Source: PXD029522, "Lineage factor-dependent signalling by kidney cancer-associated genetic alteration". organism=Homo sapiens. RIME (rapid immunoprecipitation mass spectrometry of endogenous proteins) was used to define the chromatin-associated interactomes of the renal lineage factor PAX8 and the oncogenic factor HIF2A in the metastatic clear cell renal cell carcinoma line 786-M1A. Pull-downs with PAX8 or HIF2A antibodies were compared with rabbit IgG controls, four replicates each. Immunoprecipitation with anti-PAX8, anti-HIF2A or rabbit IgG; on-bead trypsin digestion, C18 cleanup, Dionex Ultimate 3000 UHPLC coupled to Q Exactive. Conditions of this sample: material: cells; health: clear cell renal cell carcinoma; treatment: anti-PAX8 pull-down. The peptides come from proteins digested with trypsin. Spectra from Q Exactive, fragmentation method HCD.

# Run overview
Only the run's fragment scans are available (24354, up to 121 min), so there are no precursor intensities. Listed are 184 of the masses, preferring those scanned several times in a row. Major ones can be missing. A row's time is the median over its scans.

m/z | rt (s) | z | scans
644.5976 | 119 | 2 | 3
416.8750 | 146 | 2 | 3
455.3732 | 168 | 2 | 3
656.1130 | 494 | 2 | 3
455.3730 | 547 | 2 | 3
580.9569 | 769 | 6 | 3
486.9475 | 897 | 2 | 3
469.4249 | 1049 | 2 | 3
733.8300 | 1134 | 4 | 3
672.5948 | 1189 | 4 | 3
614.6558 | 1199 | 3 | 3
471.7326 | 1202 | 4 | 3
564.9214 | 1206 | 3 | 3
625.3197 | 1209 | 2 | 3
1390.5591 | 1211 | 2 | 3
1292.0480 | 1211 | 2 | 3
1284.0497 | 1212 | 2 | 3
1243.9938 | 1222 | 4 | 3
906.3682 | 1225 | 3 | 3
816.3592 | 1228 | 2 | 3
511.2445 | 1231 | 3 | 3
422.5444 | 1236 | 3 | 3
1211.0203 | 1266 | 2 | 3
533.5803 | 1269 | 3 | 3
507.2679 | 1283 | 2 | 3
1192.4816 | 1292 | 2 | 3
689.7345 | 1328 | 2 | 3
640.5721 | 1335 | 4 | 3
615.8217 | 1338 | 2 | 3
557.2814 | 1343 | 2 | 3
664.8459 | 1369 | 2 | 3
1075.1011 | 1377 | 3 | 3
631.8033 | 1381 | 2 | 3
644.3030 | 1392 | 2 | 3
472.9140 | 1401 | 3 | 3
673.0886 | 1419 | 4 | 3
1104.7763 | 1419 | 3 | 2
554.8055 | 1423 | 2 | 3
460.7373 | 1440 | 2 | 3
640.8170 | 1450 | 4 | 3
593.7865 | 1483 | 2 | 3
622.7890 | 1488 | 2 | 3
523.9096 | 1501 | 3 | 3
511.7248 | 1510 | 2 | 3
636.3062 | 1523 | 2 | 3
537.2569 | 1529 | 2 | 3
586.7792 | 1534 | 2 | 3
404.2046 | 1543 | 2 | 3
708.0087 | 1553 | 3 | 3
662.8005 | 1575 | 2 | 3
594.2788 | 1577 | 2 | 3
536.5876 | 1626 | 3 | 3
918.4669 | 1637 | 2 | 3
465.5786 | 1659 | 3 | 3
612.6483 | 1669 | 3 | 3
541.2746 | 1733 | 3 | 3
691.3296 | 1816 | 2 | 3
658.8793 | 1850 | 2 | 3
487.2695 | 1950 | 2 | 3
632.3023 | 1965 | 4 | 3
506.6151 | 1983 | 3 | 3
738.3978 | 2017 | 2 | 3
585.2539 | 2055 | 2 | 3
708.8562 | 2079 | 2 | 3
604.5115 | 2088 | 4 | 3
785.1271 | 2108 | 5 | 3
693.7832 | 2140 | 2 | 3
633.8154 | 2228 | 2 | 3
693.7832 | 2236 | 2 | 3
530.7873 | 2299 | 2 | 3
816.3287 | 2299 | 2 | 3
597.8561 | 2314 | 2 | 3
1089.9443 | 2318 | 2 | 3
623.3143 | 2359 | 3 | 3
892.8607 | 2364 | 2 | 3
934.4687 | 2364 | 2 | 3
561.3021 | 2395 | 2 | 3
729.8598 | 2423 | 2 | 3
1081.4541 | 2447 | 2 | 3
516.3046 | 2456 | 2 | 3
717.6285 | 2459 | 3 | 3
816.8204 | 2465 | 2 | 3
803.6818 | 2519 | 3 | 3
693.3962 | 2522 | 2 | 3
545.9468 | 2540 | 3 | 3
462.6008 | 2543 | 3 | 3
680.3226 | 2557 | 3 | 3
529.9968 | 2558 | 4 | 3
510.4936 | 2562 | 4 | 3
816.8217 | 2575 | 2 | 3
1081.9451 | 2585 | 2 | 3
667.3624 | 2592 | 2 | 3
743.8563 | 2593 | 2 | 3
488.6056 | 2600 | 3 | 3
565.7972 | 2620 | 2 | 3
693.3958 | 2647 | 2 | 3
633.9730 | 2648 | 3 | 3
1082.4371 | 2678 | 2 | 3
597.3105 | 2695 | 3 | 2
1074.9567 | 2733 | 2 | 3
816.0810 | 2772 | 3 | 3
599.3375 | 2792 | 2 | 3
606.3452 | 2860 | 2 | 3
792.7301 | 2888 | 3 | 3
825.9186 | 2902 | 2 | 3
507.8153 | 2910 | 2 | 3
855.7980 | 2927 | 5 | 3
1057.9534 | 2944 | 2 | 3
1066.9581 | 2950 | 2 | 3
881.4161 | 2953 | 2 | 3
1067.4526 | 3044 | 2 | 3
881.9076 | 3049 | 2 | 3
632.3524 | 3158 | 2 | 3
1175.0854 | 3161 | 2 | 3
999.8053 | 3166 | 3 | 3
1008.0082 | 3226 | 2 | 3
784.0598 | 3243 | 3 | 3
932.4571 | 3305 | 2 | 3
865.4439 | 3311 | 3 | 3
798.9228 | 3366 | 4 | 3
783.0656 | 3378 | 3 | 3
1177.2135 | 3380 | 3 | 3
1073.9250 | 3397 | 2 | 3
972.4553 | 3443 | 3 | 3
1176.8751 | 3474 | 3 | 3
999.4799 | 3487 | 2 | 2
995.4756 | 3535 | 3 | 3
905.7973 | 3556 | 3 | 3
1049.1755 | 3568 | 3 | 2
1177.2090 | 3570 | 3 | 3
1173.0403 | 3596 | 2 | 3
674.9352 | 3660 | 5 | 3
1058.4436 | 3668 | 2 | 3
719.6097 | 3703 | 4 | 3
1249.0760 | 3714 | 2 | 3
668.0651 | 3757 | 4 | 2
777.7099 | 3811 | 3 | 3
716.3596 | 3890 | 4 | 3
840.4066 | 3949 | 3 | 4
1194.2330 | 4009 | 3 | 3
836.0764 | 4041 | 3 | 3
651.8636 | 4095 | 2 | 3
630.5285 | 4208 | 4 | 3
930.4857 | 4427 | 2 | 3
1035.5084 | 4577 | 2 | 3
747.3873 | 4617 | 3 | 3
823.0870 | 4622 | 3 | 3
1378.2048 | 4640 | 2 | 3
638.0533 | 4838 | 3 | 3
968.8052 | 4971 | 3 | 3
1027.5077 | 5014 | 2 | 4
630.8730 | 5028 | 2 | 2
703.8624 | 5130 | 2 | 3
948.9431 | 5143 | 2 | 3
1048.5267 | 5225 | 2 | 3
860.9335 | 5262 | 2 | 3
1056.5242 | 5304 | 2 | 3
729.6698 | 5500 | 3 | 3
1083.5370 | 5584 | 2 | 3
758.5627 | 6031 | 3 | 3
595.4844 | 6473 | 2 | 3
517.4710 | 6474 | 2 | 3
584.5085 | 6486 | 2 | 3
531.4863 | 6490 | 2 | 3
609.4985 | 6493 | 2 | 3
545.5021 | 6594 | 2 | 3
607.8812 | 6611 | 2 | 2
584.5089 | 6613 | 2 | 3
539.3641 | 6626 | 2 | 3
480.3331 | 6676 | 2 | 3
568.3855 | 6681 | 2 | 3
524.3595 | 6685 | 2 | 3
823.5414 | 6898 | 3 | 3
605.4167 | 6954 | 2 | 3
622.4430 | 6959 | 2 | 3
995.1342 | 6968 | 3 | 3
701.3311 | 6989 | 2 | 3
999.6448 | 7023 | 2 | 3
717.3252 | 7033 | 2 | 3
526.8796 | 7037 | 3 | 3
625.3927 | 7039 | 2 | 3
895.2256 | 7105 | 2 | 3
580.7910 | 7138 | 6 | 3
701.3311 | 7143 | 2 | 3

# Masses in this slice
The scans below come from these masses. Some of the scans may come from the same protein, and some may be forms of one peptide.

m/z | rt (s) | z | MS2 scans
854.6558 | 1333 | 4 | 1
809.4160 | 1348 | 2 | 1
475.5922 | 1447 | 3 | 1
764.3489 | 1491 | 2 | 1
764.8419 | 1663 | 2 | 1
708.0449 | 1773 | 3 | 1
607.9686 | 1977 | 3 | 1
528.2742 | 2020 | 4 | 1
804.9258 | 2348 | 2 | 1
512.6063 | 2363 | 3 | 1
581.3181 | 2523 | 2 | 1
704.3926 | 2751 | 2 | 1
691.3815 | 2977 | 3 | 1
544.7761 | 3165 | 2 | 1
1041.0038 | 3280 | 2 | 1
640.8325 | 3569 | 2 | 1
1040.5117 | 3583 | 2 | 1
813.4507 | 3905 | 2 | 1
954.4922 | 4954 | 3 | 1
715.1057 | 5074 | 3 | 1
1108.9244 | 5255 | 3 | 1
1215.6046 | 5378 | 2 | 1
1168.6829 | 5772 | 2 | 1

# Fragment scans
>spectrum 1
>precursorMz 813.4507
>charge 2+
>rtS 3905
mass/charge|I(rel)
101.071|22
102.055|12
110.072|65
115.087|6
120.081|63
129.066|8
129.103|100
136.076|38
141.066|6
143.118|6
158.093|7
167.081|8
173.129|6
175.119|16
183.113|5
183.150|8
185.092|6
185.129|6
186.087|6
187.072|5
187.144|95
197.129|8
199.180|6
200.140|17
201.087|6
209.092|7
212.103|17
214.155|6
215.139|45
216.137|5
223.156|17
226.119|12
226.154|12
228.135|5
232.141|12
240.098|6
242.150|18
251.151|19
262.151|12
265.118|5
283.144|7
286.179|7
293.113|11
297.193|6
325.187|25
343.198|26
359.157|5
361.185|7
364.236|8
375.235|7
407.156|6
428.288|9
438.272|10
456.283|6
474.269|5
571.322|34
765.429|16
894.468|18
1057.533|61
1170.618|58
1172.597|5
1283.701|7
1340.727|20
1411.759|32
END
Annotated peaks:
175.12 y1
262.15 y2
375.24 y3
765.43 y6
894.47 y7
1057.53 y8
1170.62 y9
1283.70 y10
1340.73 y11
1411.76 y12
215.14 b2
286.18 b3
343.20 b4
456.28 b5
158.09 y1-17
197.13 b2-18
325.19 b4-18
438.27 b5-18
187.14 a2
428.29 a5
101.07 internal AG-28
129.07 internal AG
185.13 internal IA
242.15 internal IAG
265.12 internal YE-28
293.11 internal YE
407.16 internal YEN
102.06 imm E
136.08 imm Y
Peptide call: TIAGIIYENYLLSR
Est. probability: 0.99
Not ruled out: none close

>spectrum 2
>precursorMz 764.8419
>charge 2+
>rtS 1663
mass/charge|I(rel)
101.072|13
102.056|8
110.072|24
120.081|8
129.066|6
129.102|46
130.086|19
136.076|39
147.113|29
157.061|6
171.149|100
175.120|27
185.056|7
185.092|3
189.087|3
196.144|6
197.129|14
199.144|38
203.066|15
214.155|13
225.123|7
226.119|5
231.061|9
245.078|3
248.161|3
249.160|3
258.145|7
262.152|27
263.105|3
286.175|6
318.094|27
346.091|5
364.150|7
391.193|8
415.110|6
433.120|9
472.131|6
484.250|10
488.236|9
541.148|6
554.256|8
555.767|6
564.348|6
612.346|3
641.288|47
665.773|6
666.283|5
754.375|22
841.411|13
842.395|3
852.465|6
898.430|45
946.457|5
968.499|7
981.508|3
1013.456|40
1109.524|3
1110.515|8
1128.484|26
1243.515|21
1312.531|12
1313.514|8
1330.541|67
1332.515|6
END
Annotated peaks:
175.12 y1
262.15 y2
391.19 y3
554.26 y4
641.29 y5
754.38 y6
841.41 y7
898.43 y8
1013.46 y9
1128.48 y10
1243.52 y11
1330.54 y12
665.77 y12^2
199.14 b2
286.18 b3
1312.53 y12-18
1313.51 y12-17
171.15 a2
185.06 internal SN(deam)-18
203.07 internal SN(deam)
231.06 internal N(deam)D
258.15 internal GSI
318.09 internal SN(deam)D
346.09 internal N(deam)DD
433.12 internal SN(deam)DD
102.06 imm E
136.08 imm Y
Peptide call: VVSN(deam)DDGSISYESR
Est. probability: 0.99
Not ruled out: none close

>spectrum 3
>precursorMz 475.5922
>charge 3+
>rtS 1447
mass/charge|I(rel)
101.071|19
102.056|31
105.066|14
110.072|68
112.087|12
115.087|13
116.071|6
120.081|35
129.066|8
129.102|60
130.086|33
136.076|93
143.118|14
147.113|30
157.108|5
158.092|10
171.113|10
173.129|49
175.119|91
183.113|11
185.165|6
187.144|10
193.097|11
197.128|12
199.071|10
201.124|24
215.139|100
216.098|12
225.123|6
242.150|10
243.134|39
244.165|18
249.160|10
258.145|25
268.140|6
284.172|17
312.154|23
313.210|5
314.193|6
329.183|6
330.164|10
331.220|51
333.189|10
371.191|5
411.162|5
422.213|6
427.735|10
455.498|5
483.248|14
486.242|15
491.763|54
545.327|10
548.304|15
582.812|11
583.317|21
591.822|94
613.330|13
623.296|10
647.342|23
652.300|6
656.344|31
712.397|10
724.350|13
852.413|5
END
Annotated peaks:
175.12 y1
331.22 y2
371.19 y6^2
427.74 y7^2
491.76 y9^2
548.30 y10^2
591.82 y11^2
656.34 y12^2
243.13 b2
330.16 b3
157.11 y1-18
158.09 y1-17
313.21 y2-18
314.19 y2-17
486.24 y4-17
623.30 y5-17
724.35 y6-17
483.25 y9-17^2
582.81 y11-18^2
647.34 y12-18^2
225.12 b2-18
312.15 b3-18
215.14 a2
101.07 internal GA-28
129.07 internal GA
143.12 internal LG-28
171.11 internal LG
173.13 internal SL-28
183.11 internal SL-18
201.12 internal SL
242.15 internal LGA
258.15 internal SLG
329.18 internal SLGA
411.16 internal THGD
102.06 imm E
110.07 imm H
112.09 imm R-17
Peptide call: LESLGALTHGDRR
Est. probability: 0.99
Not ruled out: none close

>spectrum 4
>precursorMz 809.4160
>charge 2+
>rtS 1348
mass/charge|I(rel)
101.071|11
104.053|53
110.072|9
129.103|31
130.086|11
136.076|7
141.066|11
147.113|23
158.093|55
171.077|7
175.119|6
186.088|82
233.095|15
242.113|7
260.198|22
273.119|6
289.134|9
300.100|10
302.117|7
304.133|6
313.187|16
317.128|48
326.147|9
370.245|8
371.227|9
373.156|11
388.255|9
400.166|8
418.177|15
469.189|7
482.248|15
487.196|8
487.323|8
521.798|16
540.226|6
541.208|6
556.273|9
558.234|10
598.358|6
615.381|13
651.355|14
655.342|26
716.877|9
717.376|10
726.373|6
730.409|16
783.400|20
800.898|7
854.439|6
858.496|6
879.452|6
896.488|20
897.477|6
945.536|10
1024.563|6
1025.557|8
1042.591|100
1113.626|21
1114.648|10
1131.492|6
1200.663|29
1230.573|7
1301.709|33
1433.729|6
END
Annotated peaks:
147.11 y1
260.20 y2
388.26 y3
487.32 y4
615.38 y5
730.41 y6
858.50 y7
945.54 y8
1042.59 y9
521.80 y9^2
1113.63 y10
1200.66 y11
1301.71 y12
651.36 y12^2
716.88 y13^2
186.09 b2
317.13 b3
418.18 b4
1230.57 b12
129.10 y1-18
130.09 y1-17
370.25 y3-18
371.23 y3-17
598.36 y5-17
1025.56 y9-17
300.10 b3-17
400.17 b4-18
487.20 b5-18
558.23 b6-18
158.09 a2
289.13 a3
800.90 parent-17^2
233.10 internal MT
304.13 internal AMT
313.19 internal PSK
556.27 internal PSKDQ
655.34 internal PSKDQV
101.07 imm Q
104.05 imm M
717.38 y13^2 iso1
Peptide call: NAMTSAPSKDQVQLK
Est. probability: 0.99
Not ruled out: none close

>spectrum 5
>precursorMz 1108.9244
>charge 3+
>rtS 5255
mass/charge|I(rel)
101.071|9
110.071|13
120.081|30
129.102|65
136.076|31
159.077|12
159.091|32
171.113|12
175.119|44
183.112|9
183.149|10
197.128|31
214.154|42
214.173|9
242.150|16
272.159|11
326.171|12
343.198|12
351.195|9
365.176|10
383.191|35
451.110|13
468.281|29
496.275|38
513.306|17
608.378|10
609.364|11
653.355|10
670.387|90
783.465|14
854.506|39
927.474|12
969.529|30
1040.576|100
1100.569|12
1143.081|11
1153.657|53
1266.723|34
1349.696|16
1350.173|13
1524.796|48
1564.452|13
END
Annotated peaks:
175.12 y1
670.39 y6
783.47 y7
854.51 y8
969.53 y9
1153.66 y11
1266.72 y12
1524.80 y14
1350.17 y24^2
242.15 b2
343.20 b3
513.31 b5
1040.58 b9
1143.08 b20^2
653.36 y6-17
326.17 b3-17
383.19 b4-17
496.28 b5-17
608.38 b6-18
609.36 b6-17
101.07 a1
214.15 a2
159.08 internal TG
171.11 internal GL
197.13 internal PV
272.16 internal LTG
159.09 imm W
Peptide call: QLTGLLWN(deam)LSSTDELKEELIADALPVLADR
Est. probability: 0.50
Not ruled out: QLTGLLWNLSSTDELKEELIADALPVLADR selected as M+1 0.35; another sequence or form 0.15
The extra dalton could be deamidation or an isotope peak.

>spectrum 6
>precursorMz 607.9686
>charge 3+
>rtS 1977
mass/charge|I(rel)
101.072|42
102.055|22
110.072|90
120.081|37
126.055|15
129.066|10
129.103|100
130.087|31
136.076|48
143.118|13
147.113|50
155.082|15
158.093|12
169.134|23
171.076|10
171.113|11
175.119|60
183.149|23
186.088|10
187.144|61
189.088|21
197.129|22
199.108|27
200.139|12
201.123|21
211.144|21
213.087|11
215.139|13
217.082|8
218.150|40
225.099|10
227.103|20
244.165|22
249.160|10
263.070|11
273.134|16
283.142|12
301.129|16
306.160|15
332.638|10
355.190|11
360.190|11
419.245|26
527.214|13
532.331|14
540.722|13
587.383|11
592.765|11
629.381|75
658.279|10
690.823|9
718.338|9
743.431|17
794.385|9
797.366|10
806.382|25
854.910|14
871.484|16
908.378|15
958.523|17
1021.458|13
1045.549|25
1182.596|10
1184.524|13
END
Annotated peaks:
175.12 y1
306.16 y2
419.25 y3
532.33 y4
629.38 y5
743.43 y6
871.48 y7
958.52 y8
1045.55 y9
806.38 y14^2
854.91 y15^2
211.14 b2
158.09 y1-17
183.15 a2
283.14 internal PGQ
527.21 internal PGQED
101.07 imm Q
102.06 imm E
110.07 imm H
Peptide call: LPGQEDHSSQNPLIMR
Est. probability: 0.99
Not ruled out: none close

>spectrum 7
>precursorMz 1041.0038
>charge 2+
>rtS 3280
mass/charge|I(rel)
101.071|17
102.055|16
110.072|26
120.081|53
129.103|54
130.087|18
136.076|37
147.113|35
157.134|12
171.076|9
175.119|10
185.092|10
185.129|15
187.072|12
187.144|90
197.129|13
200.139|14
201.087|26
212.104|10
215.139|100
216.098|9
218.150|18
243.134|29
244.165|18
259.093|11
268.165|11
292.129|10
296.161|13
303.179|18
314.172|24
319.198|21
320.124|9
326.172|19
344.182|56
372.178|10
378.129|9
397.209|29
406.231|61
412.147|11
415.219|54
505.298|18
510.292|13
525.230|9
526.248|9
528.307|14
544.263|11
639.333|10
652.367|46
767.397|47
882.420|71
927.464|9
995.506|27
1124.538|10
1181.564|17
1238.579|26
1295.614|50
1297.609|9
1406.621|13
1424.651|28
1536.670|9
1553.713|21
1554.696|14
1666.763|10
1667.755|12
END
Annotated peaks:
147.11 y1
218.15 y2
319.20 y3
406.23 y4
505.30 y5
652.37 y6
767.40 y7
882.42 y8
995.51 y9
1124.54 y10
1181.56 y11
1295.61 y13
1424.65 y14
215.14 b2
344.18 b3
415.22 b4
528.31 b5
129.10 y1-18
130.09 y1-17
200.14 y2-18
1536.67 y15-17
197.13 b2-18
326.17 b3-18
397.21 b4-18
510.29 b5-18
639.33 b6-18
187.14 a2
157.13 internal AL-28
185.13 internal AL
187.07 internal EG
201.09 internal EA
243.13 internal LE
259.09 internal EE
296.16 internal LEA-18
314.17 internal LEA
372.18 internal LEE
378.13 internal N(deam)DF
102.06 imm E
120.08 imm F
Peptide call: TLEALEEGGGELN(deam)DFVSTAK
Est. probability: 0.99
Not ruled out: none close

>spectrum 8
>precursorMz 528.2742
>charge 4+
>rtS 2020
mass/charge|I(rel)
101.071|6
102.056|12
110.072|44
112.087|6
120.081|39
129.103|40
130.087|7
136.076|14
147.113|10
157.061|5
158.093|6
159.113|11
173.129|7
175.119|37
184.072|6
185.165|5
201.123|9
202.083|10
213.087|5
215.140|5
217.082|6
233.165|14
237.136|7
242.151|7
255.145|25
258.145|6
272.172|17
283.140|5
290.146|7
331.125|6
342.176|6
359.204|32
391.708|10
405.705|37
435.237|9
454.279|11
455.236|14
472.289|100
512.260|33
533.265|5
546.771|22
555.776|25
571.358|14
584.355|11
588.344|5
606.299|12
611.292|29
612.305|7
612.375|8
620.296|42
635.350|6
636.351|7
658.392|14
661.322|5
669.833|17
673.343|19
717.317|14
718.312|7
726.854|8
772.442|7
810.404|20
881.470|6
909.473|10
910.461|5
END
Annotated peaks:
175.12 y1
272.17 y2
359.20 y3
472.29 y4
571.36 y5
658.39 y6
673.34 b6
810.40 b7
405.71 b7^2
909.47 b8
455.24 b8^2
512.26 b9^2
555.78 b10^2
620.30 b11^2
669.83 b12^2
726.85 b13^2
158.09 y1-17
255.15 y2-17
342.18 y3-17
454.28 y4-18
237.14 b2-17
546.77 b10-18^2
611.29 b11-18^2
661.32 b12-17^2
881.47 a8
173.13 internal LS-28
184.07 internal NS-18
201.12 internal LS
202.08 internal NS
217.08 internal SE
283.14 internal PGQ
331.13 internal NSE
101.07 imm Q
102.06 imm E
110.07 imm H
112.09 imm R-17
120.08 imm F
Peptide call: RPGQSFHVNSEVNSVLSPR
Est. probability: 0.99
Not ruled out: none close

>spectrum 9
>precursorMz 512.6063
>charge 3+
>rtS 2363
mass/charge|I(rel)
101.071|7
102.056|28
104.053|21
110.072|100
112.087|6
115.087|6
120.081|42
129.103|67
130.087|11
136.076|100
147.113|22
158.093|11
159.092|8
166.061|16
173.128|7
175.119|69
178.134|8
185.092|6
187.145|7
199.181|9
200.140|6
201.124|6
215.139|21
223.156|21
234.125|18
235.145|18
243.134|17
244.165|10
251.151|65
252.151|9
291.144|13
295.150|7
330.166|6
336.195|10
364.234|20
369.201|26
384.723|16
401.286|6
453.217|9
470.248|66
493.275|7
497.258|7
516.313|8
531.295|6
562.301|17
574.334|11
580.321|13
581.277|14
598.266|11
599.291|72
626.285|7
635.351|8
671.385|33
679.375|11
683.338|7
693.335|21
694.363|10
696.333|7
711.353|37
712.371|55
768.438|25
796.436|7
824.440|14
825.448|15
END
Annotated peaks:
175.12 y1
369.20 y3
470.25 y4
599.29 y5
712.37 y6
825.45 y7
251.15 b2
364.23 b3
493.28 b4
711.35 b6
824.44 b7
158.09 y1-17
295.15 y2-17
453.22 y4-17
581.28 y5-18
291.14 y5-18^2
694.36 y6-18
562.30 b5-18
693.34 b6-18
223.16 a2
796.44 a7
215.14 internal LE-28
243.13 internal LE
330.17 internal LES
102.06 imm E
104.05 imm M
110.07 imm H
112.09 imm R-17
Peptide call: LHLESMLLETGHR
Est. probability: 0.99
Not ruled out: none close

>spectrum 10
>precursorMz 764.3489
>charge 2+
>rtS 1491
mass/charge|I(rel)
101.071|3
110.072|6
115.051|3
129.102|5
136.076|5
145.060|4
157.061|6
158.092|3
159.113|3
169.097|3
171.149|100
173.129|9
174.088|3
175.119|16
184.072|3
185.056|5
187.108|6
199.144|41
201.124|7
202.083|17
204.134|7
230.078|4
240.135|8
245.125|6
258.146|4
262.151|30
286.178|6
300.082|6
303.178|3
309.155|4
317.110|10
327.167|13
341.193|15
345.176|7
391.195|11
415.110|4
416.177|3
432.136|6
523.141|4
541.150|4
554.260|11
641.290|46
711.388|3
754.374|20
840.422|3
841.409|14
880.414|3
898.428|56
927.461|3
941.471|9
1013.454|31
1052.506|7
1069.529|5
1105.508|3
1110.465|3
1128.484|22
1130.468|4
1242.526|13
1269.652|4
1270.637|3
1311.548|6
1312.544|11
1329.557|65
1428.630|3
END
Against scan 2, the neutral mass is about 0.99 Da lighter. The peaks in common include scan 2's y3, y4, y5, y6, y7, y8, y9 and y10. Moved by the same mass: that scan's y11 to 1242.53, y12 to 1329.56.
Annotated peaks:
175.12 y1
262.15 y2
391.20 y3
554.26 y4
641.29 y5
754.37 y6
841.41 y7
898.43 y8
1013.45 y9
1128.48 y10
1242.53 y11
1329.56 y12
1428.63 y13
199.14 b2
286.18 b3
158.09 y1-17
245.13 y2-17
880.41 y8-18
1110.47 y10-18
1311.55 y12-18
171.15 a2
145.06 internal GS
159.11 internal VS-28
169.10 internal VS-18
173.13 internal SI-28
174.09 internal SN-28
184.07 internal SN-18
187.11 internal VS
201.12 internal SI
202.08 internal SN
230.08 internal ND
240.14 internal GSI-18
258.15 internal GSI
317.11 internal SND
345.18 internal GSIS
416.18 internal VSND
432.14 internal SNDD
136.08 imm Y
Peptide call: VVSNDDGSISYESR
Est. probability: 0.99
Not ruled out: none close

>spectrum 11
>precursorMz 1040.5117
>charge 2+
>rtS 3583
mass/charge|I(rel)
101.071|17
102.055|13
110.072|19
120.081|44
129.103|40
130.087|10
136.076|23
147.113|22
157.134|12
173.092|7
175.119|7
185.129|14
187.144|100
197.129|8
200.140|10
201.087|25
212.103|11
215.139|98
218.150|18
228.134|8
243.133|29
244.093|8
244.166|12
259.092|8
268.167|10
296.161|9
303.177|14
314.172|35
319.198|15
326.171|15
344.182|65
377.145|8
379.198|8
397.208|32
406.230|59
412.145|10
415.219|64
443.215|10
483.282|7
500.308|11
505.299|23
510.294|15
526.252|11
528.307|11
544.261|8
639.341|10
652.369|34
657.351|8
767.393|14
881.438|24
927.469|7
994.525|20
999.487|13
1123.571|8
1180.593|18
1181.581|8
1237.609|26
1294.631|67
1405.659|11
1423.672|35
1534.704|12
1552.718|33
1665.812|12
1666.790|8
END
Compared with scan 7, the neutral mass is about 0.98 Da lighter. Shared peaks include scan 7's b5, y1, y2, y3, y4, y5, y6 and y7. Shifted by that mass: scan 7's y8 to 881.44, y9 to 994.53, y10 to 1123.57, y11 to 1180.59, y13 to 1294.63.
Annotated peaks:
147.11 y1
218.15 y2
319.20 y3
406.23 y4
505.30 y5
652.37 y6
767.39 y7
881.44 y8
994.53 y9
1123.57 y10
1180.59 y11
1237.61 y12
1294.63 y13
1423.67 y14
1552.72 y15
1665.81 y16
215.14 b2
344.18 b3
415.22 b4
528.31 b5
657.35 b6
129.10 y1-18
130.09 y1-17
200.14 y2-18
1405.66 y14-18
1534.70 y15-18
197.13 b2-18
326.17 b3-18
397.21 b4-18
510.29 b5-18
639.34 b6-18
1181.58 b12-18
187.14 a2
500.31 a5
157.13 internal AL-28
173.09 internal TA
185.13 internal AL
201.09 internal EA
228.13 internal LN
243.13 internal LE
244.09 internal EGG
259.09 internal EE
296.16 internal LEA-18
314.17 internal LEA
377.15 internal NDF
443.22 internal EALE
102.06 imm E
120.08 imm F
Peptide call: TLEALEEGGGELNDFVSTAK
Est. probability: 0.99
Not ruled out: none close

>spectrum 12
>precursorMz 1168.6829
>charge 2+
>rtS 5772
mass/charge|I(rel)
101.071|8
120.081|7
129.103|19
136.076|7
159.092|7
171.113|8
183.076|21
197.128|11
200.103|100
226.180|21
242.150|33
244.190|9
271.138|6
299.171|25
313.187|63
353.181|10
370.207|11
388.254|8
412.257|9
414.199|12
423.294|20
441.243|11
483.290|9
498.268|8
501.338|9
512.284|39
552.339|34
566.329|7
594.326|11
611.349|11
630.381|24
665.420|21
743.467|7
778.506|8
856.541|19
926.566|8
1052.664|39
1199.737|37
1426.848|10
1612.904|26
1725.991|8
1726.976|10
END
Annotated peaks:
388.25 y3
501.34 y4
630.38 y5
743.47 y6
856.54 y7
1052.66 y9
1199.74 y10
1426.85 y12
1612.90 y14
1725.99 y15
200.10 b2
313.19 b3
441.24 b4
512.28 b5
611.35 b6
129.10 y1-18
183.08 b2-17
594.33 b6-17
171.11 internal AV
197.13 internal PV
242.15 internal QI
299.17 internal QAV
370.21 internal QIQ
412.26 internal IQAV
414.20 internal IDAN
423.29 internal PVLI
552.34 internal PVLIE
665.42 internal PVLIEI
101.07 imm Q
120.08 imm F
Peptide call: AQIQAVIDANIFPVLIEILQK
Est. probability: 0.99
Not ruled out: none close

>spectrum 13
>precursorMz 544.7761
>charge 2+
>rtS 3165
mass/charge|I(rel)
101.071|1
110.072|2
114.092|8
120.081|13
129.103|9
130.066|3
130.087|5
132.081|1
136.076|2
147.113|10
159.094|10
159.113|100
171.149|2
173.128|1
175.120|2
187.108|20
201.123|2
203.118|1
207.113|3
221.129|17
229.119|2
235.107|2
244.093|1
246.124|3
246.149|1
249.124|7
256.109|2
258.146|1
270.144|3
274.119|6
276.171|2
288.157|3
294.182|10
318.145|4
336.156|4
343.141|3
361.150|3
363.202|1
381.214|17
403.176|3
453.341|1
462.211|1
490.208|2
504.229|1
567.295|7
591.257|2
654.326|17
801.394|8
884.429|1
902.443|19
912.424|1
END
Annotated peaks:
147.11 y1
294.18 y2
381.21 y3
567.30 y4
654.33 y5
801.39 y6
902.44 y7
187.11 b2
288.16 b3
129.10 y1-18
130.09 y1-17
276.17 y2-18
363.20 y3-18
884.43 y7-18
270.14 b3-18
159.11 a2
173.13 internal VT-28
201.12 internal VT
207.11 internal FS-28
221.13 internal TF-28
235.11 internal FS
246.12 internal SW-28
249.12 internal TF
256.11 internal SW-18
274.12 internal SW
318.15 internal TFS-18
336.16 internal TFS
343.14 internal SWS-18
361.15 internal SWS
120.08 imm F
159.09 imm W
Peptide call: SVTFSWSFK
Est. probability: 0.99
Not ruled out: none close

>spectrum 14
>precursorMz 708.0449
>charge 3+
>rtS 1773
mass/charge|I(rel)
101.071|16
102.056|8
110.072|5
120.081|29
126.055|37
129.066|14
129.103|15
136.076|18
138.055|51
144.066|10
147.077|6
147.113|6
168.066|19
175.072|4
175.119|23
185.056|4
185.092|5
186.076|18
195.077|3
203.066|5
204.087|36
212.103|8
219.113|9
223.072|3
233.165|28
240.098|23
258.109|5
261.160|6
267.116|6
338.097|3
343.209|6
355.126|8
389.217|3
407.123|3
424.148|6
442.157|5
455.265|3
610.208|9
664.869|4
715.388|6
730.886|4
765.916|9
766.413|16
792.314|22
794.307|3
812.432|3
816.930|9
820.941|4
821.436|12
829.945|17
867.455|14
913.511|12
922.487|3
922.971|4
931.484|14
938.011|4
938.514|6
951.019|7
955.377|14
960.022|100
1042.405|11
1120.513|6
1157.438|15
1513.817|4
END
Annotated peaks: -
Peptide call: no confident match

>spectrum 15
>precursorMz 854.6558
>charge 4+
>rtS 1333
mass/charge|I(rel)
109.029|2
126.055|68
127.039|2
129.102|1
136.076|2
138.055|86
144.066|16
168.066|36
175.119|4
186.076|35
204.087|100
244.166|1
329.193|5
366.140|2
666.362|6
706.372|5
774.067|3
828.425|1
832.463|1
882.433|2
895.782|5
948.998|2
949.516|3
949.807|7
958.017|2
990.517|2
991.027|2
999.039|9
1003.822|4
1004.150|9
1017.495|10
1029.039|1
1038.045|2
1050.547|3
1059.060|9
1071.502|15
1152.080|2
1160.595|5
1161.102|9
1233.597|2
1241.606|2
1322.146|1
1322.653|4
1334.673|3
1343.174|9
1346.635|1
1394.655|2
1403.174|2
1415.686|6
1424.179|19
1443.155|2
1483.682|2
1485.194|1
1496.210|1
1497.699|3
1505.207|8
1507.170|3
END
Annotated peaks: -
Peptide call: no reliable match

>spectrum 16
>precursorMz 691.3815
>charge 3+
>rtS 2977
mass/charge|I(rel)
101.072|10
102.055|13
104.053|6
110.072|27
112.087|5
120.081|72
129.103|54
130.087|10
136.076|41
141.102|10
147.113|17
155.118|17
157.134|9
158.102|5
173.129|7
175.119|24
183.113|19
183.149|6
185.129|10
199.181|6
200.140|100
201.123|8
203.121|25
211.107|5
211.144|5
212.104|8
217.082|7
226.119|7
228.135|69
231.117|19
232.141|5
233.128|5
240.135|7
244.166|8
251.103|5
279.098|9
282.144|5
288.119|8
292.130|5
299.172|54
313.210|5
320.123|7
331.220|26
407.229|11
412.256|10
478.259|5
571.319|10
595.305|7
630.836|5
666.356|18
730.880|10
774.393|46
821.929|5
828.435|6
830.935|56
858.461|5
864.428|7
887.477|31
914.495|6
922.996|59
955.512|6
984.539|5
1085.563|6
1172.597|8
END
Annotated peaks:
175.12 y1
331.22 y2
630.84 y12^2
666.36 y13^2
730.88 y14^2
774.39 y15^2
830.94 y16^2
887.48 y17^2
923.00 y18^2
228.14 b2
299.17 b3
412.26 b4
313.21 y2-18
828.44 y7-17
1085.56 y10-17
1172.60 y11-17
821.93 y16-18^2
211.11 b2-17
282.14 b3-17
200.14 a2
157.13 internal IA-28
173.13 internal IS-28
183.11 internal IS-18
185.13 internal IA
201.12 internal IS
217.08 internal SE
288.12 internal SEA
101.07 imm Q
102.06 imm E
112.09 imm R-17
Peptide call: NIAIISEAASSGISLQADRR
Est. probability: 0.90
Not ruled out: none close

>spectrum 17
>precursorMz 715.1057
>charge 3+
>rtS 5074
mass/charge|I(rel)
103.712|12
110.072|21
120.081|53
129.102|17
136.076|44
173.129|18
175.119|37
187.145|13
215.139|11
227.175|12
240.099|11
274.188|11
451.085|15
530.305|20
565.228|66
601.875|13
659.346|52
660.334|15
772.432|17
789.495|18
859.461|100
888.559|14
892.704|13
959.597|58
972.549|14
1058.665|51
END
Annotated peaks:
175.12 y1
274.19 y2
530.31 y4
659.35 y5
772.43 y6
859.46 y7
972.55 y8
227.18 b2
789.50 b7
888.56 b8
959.60 b9
1058.67 b10
110.07 imm H
Peptide call: LLILHQAVAVILSLEQQVR
Est. probability: 0.99
Not ruled out: none close

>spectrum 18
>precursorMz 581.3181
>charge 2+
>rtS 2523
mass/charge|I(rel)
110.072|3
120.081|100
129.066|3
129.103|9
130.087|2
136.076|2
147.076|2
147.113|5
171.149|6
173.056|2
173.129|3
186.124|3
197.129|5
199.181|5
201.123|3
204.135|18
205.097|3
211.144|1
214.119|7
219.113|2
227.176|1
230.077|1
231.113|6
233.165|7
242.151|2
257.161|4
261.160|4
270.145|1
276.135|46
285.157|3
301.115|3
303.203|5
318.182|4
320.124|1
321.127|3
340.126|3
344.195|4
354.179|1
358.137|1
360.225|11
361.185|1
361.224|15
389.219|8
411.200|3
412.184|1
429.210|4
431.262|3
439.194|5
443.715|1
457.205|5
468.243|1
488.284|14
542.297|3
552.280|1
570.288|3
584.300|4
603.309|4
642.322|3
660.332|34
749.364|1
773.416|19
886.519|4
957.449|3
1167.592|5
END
Annotated peaks:
147.11 y1
204.14 y2
303.20 y3
360.23 y4
431.26 y5
488.28 y6
603.31 y7
660.33 y8
773.42 y9
129.07 b2
276.14 b3
389.22 b4
129.10 y1-18
130.09 y1-17
186.12 y2-18
642.32 y8-18
361.22 a4
173.06 internal GD
199.18 internal LI-28
205.10 internal GF
214.12 internal GVG
227.18 internal LI
230.08 internal GDG
233.17 internal FL-28
261.16 internal FL
285.16 internal GAGV
301.12 internal GDGA
318.18 internal GFL
120.08 imm F
Peptide call: AGFLIGDGAGVGK
Est. probability: 0.99
Not ruled out: none close

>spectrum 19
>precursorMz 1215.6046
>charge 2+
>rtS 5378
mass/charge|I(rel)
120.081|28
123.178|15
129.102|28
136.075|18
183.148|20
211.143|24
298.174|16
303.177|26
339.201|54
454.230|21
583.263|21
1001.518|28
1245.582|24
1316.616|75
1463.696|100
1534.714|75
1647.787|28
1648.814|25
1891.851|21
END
Annotated peaks:
303.18 y3
1001.52 y9
1245.58 y11
1316.62 y12
1463.70 y13
1534.71 y14
1647.79 y15
1891.85 y17
298.17 b3
183.15 internal LP-28
211.14 internal LP
339.20 internal PLQ
454.23 internal PLQD
120.08 imm F
Peptide call: SLPLQDELAFAEDLVLDEEGAR
Est. probability: 0.90
Not ruled out: none close

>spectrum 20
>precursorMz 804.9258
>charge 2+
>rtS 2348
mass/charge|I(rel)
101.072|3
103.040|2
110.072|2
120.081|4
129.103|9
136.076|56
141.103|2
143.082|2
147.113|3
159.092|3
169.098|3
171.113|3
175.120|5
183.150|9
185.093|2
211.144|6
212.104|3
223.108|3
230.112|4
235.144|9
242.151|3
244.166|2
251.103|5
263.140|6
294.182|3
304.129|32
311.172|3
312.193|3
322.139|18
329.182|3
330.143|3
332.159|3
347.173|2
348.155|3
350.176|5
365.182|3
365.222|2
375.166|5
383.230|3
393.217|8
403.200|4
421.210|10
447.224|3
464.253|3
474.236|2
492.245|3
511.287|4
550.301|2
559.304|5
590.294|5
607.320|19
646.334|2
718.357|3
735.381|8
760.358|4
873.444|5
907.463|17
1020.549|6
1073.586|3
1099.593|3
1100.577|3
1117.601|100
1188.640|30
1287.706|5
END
Annotated peaks:
175.12 y1
607.32 y5
735.38 y6
907.46 y8
1020.55 y9
1117.60 y10
559.30 y10^2
1188.64 y11
1287.71 y12
322.14 b3
421.21 b4
492.25 b5
590.29 y5-17
718.36 y6-17
1100.58 y10-17
550.30 y10-18^2
304.13 b3-18
403.20 b4-18
474.24 b5-18
393.22 a4
464.25 a5
141.10 internal AP-28
169.10 internal AP
171.11 internal VA
183.15 internal PL-28
211.14 internal PL
223.11 internal SY-28
235.14 internal YV-28
251.10 internal SY
263.14 internal YV
294.18 internal PLT-18
312.19 internal PLT
383.23 internal APLT
511.29 internal PLTAQ
101.07 imm Q
136.08 imm Y
Peptide call: ASYVAPLTAQPATYR
Est. probability: 0.99
Not ruled out: none close

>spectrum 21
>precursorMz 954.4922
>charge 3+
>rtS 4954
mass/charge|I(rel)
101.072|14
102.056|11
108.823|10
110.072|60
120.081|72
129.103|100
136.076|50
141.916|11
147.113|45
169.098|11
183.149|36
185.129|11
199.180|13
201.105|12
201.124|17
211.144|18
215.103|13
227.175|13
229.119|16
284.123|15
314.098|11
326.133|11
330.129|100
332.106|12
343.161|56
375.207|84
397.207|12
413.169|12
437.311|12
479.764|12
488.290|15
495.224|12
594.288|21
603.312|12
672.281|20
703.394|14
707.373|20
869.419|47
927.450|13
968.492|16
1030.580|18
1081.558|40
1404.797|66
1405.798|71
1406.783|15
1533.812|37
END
Annotated peaks:
147.11 y1
375.21 y3
488.29 y4
603.31 y5
869.42 y7
968.49 y8
1081.56 y9
1404.80 y12
1533.81 y13
215.10 b2
330.13 b3
672.28 b6
129.10 y1-18
183.15 internal PI-28
199.18 internal LL-28
201.12 internal DL-28
211.14 internal PI
227.18 internal LL
229.12 internal DL
343.16 internal DLN
437.31 internal PIIL
102.06 imm E
110.07 imm H
1405.80 y12 iso1
Peptide call: VDDLNDLLEDSVEPIILVHEDIPMK
Est. probability: 0.99
Not ruled out: none close

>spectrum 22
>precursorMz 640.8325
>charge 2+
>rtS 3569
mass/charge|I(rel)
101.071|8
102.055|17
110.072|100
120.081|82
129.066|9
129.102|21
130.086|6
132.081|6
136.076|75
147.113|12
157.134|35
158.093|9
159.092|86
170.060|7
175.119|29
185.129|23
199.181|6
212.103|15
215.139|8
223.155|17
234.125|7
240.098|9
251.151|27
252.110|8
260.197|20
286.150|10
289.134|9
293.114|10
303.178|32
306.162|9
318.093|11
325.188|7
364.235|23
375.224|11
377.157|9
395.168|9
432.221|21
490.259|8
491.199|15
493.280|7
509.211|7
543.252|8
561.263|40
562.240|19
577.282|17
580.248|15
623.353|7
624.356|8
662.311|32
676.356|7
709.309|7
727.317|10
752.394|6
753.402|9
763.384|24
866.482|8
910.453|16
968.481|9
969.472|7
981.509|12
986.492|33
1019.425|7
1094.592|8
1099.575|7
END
Annotated peaks:
147.11 y1
260.20 y2
375.22 y3
577.28 y5
676.36 y6
763.38 y7
910.45 y8
185.13 b2
129.10 y1-18
130.09 y1-17
157.13 a2
318.09 internal SN(deam)D
120.08 imm F
159.09 imm W
Peptide call: ALWFSVSN(deam)DLK
Est. probability: 0.98
Not ruled out: none close

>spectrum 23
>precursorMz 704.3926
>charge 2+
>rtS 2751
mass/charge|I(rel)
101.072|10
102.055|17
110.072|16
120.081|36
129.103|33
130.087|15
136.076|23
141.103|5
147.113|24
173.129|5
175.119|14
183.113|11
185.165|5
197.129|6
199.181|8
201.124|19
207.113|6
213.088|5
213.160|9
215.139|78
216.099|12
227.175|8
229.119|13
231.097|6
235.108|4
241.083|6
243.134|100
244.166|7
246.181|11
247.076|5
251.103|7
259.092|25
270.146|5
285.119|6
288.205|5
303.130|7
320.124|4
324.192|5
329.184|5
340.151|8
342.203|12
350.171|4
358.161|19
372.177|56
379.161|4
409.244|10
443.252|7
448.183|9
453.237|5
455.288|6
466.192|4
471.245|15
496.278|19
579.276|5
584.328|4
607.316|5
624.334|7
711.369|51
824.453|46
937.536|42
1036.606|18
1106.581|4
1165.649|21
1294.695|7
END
Annotated peaks:
147.11 y1
246.18 y2
409.24 y3
496.28 y4
624.33 y5
711.37 y6
824.45 y7
937.54 y8
1036.61 y9
1165.65 y10
1294.70 y11
243.13 b2
372.18 b3
471.25 b4
584.33 b5
129.10 y1-18
130.09 y1-17
453.24 b4-18
215.14 a2
443.25 a4
173.13 internal LS-28
183.11 internal LS-18
185.17 internal VL-28
199.18 internal LL-28
201.12 internal LS
213.16 internal VL
216.10 internal SQ
227.18 internal LL
229.12 internal EV
231.10 internal EE-28
241.08 internal EE-18
251.10 internal SY
259.09 internal EE
285.12 internal SQS-18
303.13 internal SQS
324.19 internal EVL-18
329.18 internal LSQ
340.15 internal EEV-18
342.20 internal EVL
350.17 internal SYV
358.16 internal EEV
379.16 internal QSY
455.29 internal EVLL
466.19 internal SQSY
101.07 imm Q
102.06 imm E
136.08 imm Y
Peptide call: IEEVLLSQSYVK
Est. probability: 0.99
Not ruled out: none close

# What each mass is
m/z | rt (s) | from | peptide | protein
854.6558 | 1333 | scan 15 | unassigned | -
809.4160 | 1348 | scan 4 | NAMTSAPSKDQVQLK | SBNO1
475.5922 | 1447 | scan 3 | LESLGALTHGDRR | SBNO1 (or a close relative)
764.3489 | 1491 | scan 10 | VVSNDDGSISYESR | SBNO1
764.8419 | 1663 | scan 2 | VVSN(deam)DDGSISYESR | SBNO1
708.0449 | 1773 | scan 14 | unassigned | -
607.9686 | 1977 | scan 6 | LPGQEDHSSQNPLIMR | TCF20
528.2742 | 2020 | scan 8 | RPGQSFHVNSEVNSVLSPR | PUM1
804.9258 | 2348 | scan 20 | ASYVAPLTAQPATYR | RBM14
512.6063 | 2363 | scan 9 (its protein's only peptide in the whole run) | LHLESMLLETGHR | CINP (rests on one peptide)
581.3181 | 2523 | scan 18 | AGFLIGDGAGVGK | SBNO1 (or a close relative)
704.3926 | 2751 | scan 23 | IEEVLLSQSYVK | SBNO1
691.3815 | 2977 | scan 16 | NIAIISEAASSGISLQADRR | SBNO1
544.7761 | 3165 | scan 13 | SVTFSWSFK | -
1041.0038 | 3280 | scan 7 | TLEALEEGGGELN(deam)DFVSTAK | SBNO1
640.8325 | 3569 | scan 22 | ALWFSVSN(deam)DLK | SBNO1 (or a close relative)
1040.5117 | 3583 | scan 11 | TLEALEEGGGELNDFVSTAK | SBNO1
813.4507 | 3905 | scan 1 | TIAGIIYENYLLSR | SBNO1
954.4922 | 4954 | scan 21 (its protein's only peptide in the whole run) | VDDLNDLLEDSVEPIILVHEDIPMK | SACS (rests on one peptide)
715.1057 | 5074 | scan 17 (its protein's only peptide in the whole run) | LLILHQAVAVILSLEQQVR | TCF4 (or a close relative) (rests on one peptide)
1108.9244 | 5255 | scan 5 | QLTGLLWN(deam)LSSTDELKEELIADALPVLADR (uncertain) | PKP1
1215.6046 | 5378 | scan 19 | SLPLQDELAFAEDLVLDEEGAR | ESRRA
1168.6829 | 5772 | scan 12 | AQIQAVIDANIFPVLIEILQK | KPNA6 (or a close relative)

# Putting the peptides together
- Scans 1, 2, 3, 4, 7, 10, 11, 16, 18, 22 and 23: 9 peptides of Protein strawberry notch homolog 1 (SBNO1, A3KN83). These scans cover residues 141-155, 315-327, 330-343, 346-356, 545-556, 639-658, 897-910, 934-953 and 1013-1025 of its 1393 residues. 3 of the peptides could also come from a close relative.